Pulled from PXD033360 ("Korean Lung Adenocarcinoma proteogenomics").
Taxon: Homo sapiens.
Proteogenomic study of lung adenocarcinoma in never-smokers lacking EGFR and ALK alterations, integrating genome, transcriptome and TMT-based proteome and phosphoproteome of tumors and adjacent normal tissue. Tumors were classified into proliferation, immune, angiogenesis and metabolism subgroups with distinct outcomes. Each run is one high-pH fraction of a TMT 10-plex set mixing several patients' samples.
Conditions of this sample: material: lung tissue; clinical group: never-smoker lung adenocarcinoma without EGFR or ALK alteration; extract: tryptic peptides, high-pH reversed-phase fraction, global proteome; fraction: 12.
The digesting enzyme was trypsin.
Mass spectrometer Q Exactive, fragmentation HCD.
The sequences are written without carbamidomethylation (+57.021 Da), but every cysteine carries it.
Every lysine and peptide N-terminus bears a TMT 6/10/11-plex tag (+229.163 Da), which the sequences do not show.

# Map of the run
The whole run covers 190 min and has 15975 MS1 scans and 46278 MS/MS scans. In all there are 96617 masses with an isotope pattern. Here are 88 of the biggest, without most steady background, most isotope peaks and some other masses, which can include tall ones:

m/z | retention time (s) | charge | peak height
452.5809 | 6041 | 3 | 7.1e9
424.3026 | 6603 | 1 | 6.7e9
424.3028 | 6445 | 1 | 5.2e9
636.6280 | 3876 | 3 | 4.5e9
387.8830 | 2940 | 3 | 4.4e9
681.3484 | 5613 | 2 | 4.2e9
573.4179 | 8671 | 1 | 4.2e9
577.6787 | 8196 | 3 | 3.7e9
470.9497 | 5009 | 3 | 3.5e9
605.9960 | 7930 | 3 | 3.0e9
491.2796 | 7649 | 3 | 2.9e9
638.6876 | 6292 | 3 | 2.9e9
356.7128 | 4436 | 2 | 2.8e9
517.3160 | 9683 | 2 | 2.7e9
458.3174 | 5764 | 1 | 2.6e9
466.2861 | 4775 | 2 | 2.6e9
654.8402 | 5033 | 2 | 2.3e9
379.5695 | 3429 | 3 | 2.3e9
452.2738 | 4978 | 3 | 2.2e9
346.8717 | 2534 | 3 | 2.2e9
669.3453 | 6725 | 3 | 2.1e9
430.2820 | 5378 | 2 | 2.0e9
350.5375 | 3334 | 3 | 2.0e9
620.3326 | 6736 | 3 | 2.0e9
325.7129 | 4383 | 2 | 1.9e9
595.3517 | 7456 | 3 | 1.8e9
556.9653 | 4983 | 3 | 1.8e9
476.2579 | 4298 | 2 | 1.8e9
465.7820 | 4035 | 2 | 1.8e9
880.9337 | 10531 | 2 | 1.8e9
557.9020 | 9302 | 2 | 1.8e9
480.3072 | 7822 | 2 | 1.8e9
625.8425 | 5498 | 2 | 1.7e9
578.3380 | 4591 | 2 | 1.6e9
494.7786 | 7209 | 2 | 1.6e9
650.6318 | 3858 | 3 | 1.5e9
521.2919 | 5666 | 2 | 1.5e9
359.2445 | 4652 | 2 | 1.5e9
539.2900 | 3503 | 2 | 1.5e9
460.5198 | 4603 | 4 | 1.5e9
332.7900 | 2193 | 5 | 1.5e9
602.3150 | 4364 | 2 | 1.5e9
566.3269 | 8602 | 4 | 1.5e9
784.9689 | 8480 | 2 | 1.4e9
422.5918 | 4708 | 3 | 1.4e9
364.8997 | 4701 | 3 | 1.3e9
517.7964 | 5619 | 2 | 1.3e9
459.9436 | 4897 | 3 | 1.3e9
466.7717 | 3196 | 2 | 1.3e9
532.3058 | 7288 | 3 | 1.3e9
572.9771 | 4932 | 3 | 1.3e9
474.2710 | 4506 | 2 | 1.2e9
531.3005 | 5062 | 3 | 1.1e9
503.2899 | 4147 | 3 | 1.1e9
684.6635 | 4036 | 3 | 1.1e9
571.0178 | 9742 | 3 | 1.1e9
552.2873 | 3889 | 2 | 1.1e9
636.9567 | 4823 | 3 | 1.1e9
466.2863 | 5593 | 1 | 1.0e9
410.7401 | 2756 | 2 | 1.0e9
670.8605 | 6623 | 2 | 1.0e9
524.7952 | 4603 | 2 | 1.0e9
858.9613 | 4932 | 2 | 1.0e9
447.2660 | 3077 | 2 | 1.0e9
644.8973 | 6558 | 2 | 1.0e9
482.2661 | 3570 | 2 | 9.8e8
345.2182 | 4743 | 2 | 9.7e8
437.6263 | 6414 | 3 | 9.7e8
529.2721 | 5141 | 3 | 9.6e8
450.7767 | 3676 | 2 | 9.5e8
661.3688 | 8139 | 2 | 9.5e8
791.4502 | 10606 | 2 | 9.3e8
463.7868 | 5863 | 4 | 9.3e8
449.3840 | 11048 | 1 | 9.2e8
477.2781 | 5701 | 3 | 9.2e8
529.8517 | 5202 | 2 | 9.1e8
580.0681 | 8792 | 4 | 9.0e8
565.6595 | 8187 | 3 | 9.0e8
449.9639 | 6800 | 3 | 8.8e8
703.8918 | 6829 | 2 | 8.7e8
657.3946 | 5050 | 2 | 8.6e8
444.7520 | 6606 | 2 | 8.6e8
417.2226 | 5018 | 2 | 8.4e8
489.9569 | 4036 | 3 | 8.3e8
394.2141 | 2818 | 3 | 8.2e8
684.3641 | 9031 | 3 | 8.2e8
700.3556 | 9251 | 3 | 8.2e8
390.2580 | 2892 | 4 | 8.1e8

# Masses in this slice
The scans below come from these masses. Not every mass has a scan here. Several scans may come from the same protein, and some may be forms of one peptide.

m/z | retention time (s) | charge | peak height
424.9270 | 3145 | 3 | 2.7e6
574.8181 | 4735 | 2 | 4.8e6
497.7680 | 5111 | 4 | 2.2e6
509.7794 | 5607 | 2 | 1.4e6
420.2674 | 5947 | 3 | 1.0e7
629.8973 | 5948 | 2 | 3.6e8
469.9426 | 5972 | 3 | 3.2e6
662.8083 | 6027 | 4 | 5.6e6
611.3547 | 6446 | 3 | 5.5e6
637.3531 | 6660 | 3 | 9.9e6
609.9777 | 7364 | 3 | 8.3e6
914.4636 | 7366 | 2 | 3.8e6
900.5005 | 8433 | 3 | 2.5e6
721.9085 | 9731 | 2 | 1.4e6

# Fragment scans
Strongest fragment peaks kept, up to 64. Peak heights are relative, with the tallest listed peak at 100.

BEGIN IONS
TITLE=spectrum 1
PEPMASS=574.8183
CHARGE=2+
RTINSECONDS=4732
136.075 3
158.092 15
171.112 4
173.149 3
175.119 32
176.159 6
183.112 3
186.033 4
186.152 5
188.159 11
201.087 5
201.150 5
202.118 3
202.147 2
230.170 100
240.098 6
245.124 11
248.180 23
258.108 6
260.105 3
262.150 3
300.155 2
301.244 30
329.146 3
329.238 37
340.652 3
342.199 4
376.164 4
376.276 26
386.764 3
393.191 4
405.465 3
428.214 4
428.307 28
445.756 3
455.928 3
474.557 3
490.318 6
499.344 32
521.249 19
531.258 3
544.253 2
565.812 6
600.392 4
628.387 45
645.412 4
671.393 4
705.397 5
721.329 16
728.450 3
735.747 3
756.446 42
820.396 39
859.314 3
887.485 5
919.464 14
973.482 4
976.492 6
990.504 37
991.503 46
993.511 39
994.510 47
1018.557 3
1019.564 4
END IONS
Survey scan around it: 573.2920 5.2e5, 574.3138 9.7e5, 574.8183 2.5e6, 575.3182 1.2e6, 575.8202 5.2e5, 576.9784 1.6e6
Plausible peptides:
  VVAEQMSR | confident, 99%
From: Microtubule-actin cross-linking factor 1, isoforms 1/2/3/4/5 (MACF1, Q9UPN3)
Ion assignments:
ion	m/z
y1-NH3+	158.09
int. VA	171.11
y1+	175.12
int. AE	201.09
whole tag	230.17
int. EQ-H2O	240.10
y2-NH3+	245.12
int. EQ	258.11
int. QM	260.11
y2+	262.15
int. VAE	300.16
a1+	301.24
int. AEQ	329.15
b1+	329.24
y3-NH3+	376.16
y3+	393.19
int. VAEQ	428.21
b2+	428.31
b3+	499.34
y4+	521.25
precursor-H2O++	565.81
a4+	600.39
b4+	628.39
y6+	721.33
a5+	728.45
b5+	756.45
y7+	820.40
b6+	887.49

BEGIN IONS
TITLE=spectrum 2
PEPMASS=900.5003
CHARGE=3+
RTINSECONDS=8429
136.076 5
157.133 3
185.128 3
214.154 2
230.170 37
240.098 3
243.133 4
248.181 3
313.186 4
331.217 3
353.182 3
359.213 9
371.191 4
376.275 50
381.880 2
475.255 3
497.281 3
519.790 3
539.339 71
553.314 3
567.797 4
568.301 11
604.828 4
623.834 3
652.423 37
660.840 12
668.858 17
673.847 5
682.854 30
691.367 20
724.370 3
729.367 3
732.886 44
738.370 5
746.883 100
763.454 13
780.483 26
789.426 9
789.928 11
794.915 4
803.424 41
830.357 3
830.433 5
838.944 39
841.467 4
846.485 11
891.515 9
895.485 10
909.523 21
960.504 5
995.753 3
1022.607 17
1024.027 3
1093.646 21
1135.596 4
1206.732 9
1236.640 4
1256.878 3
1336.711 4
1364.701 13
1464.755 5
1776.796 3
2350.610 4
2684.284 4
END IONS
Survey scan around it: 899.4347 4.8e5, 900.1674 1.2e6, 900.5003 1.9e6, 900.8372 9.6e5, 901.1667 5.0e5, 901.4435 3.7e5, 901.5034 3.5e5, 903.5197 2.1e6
Plausible peptides:
  ELRETYNTQQLALEQLYK selected as M+1 | confident, 99%
From: Intersectin-2 (ITSN2, Q9NZM3)
Ion assignments:
ion	m/z
immonium Y	136.08
int. LA-CO	157.13
int. LA	185.13
whole tag	230.17
int. LE	243.13
int. QLA	313.19
a1+	331.22
int. LEQ-H2O	353.18
b1+	359.21
int. LEQ	371.19
y1+	376.28
y2+	539.34
b7++	568.30
y3+	652.42
b9-H2O++	673.85
b9++	682.85
b10-NH3++	738.37
b10++	746.88
y4-NH3+	763.45
y4+	780.48
b11-NH3++	794.92
b11++	803.42
b12-NH3++	830.43
b12++	838.94
b5-NH3+	841.47
y5-H2O+	891.52
b13++	895.49
y5+	909.52
y6+	1022.61
y7+	1093.65
b7+	1135.60
y8+	1206.73
b8+	1236.64
a9+	1336.71
b9+	1364.70

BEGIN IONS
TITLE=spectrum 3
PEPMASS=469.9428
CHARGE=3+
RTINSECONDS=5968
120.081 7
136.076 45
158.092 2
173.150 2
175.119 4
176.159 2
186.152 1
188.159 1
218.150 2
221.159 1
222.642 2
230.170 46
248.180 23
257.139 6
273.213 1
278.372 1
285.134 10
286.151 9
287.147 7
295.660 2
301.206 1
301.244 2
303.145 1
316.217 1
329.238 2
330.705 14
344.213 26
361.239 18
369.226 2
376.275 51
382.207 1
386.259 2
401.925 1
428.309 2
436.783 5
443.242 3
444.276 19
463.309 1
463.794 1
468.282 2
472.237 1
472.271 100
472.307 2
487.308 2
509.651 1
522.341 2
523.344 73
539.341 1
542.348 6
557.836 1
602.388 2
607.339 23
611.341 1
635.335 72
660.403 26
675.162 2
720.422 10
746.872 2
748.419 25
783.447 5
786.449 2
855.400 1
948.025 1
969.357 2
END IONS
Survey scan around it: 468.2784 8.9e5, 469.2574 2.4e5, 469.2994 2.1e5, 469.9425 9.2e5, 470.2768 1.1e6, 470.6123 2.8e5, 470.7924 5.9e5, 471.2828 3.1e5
Plausible peptides:
  NQYIHFK | confident, 98%
From: Microtubule-actin cross-linking factor 1, isoforms 1/2/3/4/5 (MACF1, Q9UPN3)
Ion assignments:
ion	m/z
immonium F	120.08
immonium Y	136.08
whole tag	230.17
int. HF-CO	257.14
int. HF	285.13
a1+	316.22
y3++	330.71
b1+	344.21
y1+	376.28
b5++	443.24
a2+	444.28
b2+	472.27
y2+	523.34
a3+	607.34
b3+	635.34
y3+	660.40
a4+	720.42
b4+	748.42

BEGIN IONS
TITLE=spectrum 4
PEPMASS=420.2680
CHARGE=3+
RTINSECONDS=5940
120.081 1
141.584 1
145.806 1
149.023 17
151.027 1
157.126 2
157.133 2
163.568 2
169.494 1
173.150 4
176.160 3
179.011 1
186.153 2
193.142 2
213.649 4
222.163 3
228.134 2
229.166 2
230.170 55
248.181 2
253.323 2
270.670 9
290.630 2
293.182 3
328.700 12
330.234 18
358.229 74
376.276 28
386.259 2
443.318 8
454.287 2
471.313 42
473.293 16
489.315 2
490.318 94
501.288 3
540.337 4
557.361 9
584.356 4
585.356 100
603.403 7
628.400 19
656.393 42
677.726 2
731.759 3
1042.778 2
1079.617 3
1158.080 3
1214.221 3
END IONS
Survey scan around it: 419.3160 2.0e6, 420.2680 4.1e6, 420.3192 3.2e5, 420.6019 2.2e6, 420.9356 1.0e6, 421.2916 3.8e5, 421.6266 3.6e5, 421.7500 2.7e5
Plausible peptides:
  QLNALNK | confident, 99%
From: Microtubule-actin cross-linking factor 1, isoforms 1/2/3/4/5 (MACF1, Q9UPN3) (or a close relative)
Ion assignments:
ion	m/z
int. LN	228.13
whole tag	230.17
a1+	330.23
b1+	358.23
y1+	376.28
a2+	443.32
b2-NH3+	454.29
b2+	471.31
y2-NH3+	473.29
y2+	490.32
a3+	557.36
b3+	585.36
y3+	603.40
a4+	628.40
b4+	656.39

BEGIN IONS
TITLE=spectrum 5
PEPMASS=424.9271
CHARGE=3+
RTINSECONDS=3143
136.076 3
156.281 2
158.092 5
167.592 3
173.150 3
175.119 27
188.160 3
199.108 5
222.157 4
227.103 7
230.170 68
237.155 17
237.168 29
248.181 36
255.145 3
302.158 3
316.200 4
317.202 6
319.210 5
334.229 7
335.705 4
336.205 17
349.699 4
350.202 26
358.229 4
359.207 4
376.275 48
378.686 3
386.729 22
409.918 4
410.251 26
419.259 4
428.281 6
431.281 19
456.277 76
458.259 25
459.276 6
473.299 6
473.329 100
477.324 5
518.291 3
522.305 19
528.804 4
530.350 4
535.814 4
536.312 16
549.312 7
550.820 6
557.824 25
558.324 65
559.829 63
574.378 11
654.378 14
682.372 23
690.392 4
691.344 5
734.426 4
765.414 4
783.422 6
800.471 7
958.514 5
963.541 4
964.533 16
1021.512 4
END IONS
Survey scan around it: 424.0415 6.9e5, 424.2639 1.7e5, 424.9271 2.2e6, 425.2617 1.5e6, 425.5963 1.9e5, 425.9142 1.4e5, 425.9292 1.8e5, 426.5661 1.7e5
Plausible peptides:
  SRPETPK | fairly confident, 95%
From: Nipped-B-like protein (NIPBL, Q6KC79)
Ion assignments:
ion	m/z
whole tag	230.17
b2++	237.16
y2++	237.17
b1+	317.20
b4++	350.20
y1+	376.28
b2-NH3+	456.28
b2+	473.30
y2+	473.33
y3+	574.38
b4-NH3+	682.37
b5-NH3+	783.42
y5+	800.47

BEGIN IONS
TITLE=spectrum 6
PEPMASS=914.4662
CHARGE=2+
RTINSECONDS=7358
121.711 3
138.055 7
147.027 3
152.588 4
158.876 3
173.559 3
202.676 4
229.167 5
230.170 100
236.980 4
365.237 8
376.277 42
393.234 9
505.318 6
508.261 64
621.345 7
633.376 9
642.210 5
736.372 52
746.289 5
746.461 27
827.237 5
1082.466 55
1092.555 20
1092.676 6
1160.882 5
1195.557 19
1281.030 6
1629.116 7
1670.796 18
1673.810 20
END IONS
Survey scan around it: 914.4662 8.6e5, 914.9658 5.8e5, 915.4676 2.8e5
Plausible peptides:
  YDLDACDIQEK | confident, 99%
From: Cyclin-G-associated kinase (GAK, O14976)
Ion assignments:
ion	m/z
whole tag	230.17
a1+	365.24
y1+	376.28
b1+	393.23
y2+	505.32
b2+	508.26
b3+	621.35
y3+	633.38
b4+	736.37
y4+	746.46
b7+	1082.47
y7+	1092.56
b8+	1195.56

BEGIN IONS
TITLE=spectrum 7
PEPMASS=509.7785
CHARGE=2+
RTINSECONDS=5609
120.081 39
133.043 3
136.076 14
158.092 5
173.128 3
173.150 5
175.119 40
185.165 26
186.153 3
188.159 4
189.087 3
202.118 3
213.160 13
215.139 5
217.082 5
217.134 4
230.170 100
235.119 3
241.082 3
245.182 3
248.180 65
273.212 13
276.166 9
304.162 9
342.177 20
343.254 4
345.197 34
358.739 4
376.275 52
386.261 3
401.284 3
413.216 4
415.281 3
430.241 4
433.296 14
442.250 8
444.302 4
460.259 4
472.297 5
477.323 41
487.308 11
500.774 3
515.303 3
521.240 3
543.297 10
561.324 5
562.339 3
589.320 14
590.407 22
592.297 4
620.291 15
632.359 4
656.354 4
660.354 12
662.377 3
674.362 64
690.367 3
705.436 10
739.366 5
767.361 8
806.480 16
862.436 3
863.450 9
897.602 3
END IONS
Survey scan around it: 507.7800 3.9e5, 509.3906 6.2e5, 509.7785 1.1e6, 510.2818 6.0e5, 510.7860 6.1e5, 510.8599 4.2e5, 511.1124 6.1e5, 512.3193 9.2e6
Plausible peptides:
  DPFAPSR | tentative, 60%
  something unlisted | tentative, 40%
From: N-terminal kinase-like protein (SCYL1, Q96KG9), if the peptide is right
Ion assignments:
ion	m/z
immonium F	120.08
y1-NH3+	158.09
y1+	175.12
whole tag	230.17
y3-NH3+	342.18
b1+	345.20
y4-NH3+	413.22
y4+	430.24
b2+	442.25
precursor-H2O++	500.77
a3+	561.32
b3+	589.32
a4+	632.36
y6-H2O+	656.35
b4+	660.35
y6+	674.36

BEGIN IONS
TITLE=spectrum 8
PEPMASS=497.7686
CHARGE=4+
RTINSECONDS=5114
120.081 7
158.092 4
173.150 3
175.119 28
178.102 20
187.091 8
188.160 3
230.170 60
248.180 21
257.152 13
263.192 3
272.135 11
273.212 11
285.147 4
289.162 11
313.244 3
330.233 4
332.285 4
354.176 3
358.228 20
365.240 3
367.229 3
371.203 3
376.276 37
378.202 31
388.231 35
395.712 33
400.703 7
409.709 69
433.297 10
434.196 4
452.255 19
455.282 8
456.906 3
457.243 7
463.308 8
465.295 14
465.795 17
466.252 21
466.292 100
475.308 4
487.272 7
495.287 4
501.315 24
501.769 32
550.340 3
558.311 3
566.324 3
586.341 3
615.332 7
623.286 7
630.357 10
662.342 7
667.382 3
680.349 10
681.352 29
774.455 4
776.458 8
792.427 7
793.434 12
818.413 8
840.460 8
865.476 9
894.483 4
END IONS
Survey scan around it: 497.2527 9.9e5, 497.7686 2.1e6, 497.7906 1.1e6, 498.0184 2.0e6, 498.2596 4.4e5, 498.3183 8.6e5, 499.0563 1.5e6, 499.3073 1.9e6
Plausible peptides:
  QHADHLALNEEIVNR | confident, 99%
From: a variant or close relative of Microtubule-actin cross-linking factor 1, isoforms 1/2/3/4/5 (MACF1, Q9UPN3)
Ion assignments:
ion	m/z
y1-NH3+	158.09
y1+	175.12
whole tag	230.17
y2-NH3+	272.14
y2+	289.16
a1+	330.23
b1+	358.23
y3-NH3+	371.20
y3+	388.23
b5-H2O++	400.70
b5++	409.71
b6-H2O++	457.24
b6++	466.25
b2+	495.29
y4+	501.32
b7++	501.77
b8++	558.31
b3+	566.32
b9++	615.33
y5+	630.36
b4+	681.35
b5+	818.41

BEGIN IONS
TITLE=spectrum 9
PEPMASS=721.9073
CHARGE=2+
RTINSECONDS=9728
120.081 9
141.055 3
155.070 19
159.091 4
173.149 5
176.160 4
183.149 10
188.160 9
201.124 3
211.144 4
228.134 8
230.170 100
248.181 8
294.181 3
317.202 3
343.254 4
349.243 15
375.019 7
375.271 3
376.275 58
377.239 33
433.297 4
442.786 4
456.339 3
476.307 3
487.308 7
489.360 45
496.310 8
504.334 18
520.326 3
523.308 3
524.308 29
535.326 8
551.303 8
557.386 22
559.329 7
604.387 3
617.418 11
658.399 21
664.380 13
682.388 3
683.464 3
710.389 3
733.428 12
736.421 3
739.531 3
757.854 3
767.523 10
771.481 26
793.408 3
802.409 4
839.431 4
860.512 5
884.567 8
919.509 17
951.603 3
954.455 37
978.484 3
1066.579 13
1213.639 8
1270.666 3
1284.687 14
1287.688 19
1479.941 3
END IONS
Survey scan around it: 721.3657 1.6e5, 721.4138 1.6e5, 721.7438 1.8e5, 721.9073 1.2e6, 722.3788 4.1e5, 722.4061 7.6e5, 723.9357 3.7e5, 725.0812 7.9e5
Plausible peptides:
  FFWEDIK | confident, 99%
From: Microtubule-actin cross-linking factor 1, isoforms 1/2/3/4/5 (MACF1, Q9UPN3)
Ion assignments:
ion	m/z
immonium F	120.08
immonium W	159.09
whole tag	230.17
a1+	349.24
y1+	376.28
b1+	377.24
y2+	489.36
a2+	496.31
b2+	524.31
y3+	604.39
a3+	682.39
b3+	710.39
y4+	733.43
b4+	839.43
y5+	919.51
b5+	954.46
y6+	1066.58

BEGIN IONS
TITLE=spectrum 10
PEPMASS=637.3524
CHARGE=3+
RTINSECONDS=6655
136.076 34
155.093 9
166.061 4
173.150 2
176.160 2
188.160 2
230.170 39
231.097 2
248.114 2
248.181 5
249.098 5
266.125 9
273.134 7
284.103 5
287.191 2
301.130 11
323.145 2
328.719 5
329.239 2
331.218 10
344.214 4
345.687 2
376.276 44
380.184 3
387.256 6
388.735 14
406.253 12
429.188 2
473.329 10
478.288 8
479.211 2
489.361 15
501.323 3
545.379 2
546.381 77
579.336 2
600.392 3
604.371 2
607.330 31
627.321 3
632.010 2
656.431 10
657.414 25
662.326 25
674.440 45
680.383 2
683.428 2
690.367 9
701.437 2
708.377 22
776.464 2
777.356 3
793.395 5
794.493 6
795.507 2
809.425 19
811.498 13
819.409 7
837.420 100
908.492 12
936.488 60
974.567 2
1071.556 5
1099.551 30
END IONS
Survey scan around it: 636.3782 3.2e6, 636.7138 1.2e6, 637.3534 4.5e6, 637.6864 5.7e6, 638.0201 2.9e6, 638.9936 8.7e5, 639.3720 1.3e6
Plausible peptides:
  TFETEVYHQGLK | confident, 99%
From: Signal transducer and activator of transcription 3 (STAT3, P40763)
Ion assignments:
ion	m/z
immonium Y	136.08
whole tag	230.17
int. ET	231.10
int. HQ	266.13
int. YH-CO	273.13
int. YH	301.13
int. HQG	323.15
b1+	331.22
y1+	376.28
y5++	406.25
int. YHQ	429.19
b2+	478.29
y2+	489.36
y3+	546.38
a3+	579.34
b3+	607.33
y4-H2O+	656.43
y4-NH3+	657.41
y4+	674.44
a4+	680.38
b4-H2O+	690.37
b4+	708.38
a5+	809.43
y5+	811.50
b5-H2O+	819.41
b5+	837.42
a6+	908.49
b6+	936.49
y6+	974.57
a7+	1071.56
b7+	1099.55

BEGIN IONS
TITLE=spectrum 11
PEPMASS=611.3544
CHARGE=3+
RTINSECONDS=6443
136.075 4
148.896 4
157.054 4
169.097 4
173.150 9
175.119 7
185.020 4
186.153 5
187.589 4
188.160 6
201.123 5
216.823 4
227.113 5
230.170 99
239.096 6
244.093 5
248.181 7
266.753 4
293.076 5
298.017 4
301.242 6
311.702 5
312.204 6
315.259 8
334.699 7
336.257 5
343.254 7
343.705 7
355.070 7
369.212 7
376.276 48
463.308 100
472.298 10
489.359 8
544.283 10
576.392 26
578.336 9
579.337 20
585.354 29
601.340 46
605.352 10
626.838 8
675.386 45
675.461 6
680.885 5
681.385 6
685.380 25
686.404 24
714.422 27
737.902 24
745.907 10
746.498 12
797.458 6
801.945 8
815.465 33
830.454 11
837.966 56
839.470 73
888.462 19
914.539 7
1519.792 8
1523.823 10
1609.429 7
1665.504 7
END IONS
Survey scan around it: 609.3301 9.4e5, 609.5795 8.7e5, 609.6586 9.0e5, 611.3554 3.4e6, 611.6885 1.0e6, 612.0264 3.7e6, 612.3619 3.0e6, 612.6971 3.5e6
Plausible peptides:
  LEEITVSRPDSK | confident, 99%
From: Microtubule-actin cross-linking factor 1, isoforms 1/2/3/4/5 (MACF1, Q9UPN3)
Ion assignments:
ion	m/z
int. TV	201.12
whole tag	230.17
a1+	315.26
b1+	343.25
y1+	376.28
y2+	463.31
b2+	472.30
y3+	578.34
b8++	579.34
b3+	601.34
precursor-H2O+++	605.35
y4+	675.39
y10++	680.89
y10++ M+1	681.39
b10++	685.38
b4+	714.42
b5-H2O+	797.46
b5+	815.47
b6+	914.54

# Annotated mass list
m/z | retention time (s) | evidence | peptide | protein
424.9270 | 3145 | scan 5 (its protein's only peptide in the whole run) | SRPETPK | NIPBL (rests on one peptide)
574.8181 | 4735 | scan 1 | VVAEQMSR | MACF1
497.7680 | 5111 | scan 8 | QHADHLALNEEIVNR | a variant or close relative of MACF1
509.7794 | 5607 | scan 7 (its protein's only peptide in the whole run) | DPFAPSR (uncertain) | SCYL1, if the peptide is right (rests on one peptide)
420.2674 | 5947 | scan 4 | QLNALNK | MACF1 (or a close relative)
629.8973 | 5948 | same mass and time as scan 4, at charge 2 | QLNALNK | MACF1 (or a close relative)
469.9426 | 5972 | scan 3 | NQYIHFK | MACF1
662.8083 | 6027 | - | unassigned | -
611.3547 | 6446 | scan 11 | LEEITVSRPDSK | MACF1
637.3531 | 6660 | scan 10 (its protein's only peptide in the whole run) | TFETEVYHQGLK | STAT3 (rests on one peptide)
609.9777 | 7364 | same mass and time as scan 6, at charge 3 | YDLDACDIQEK | GAK
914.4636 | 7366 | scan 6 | YDLDACDIQEK | GAK
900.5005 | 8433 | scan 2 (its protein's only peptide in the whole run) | ELRETYNTQQLALEQLYK selected as M+1 | ITSN2 (rests on one peptide)
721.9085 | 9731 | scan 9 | FFWEDIK | MACF1

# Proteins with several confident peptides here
- Scans 1, 3, 4, 8, 9 and 11: 6 peptides of Microtubule-actin cross-linking factor 1, isoforms 1/2/3/4/5 (MACF1, Q9UPN3) or of its close relatives.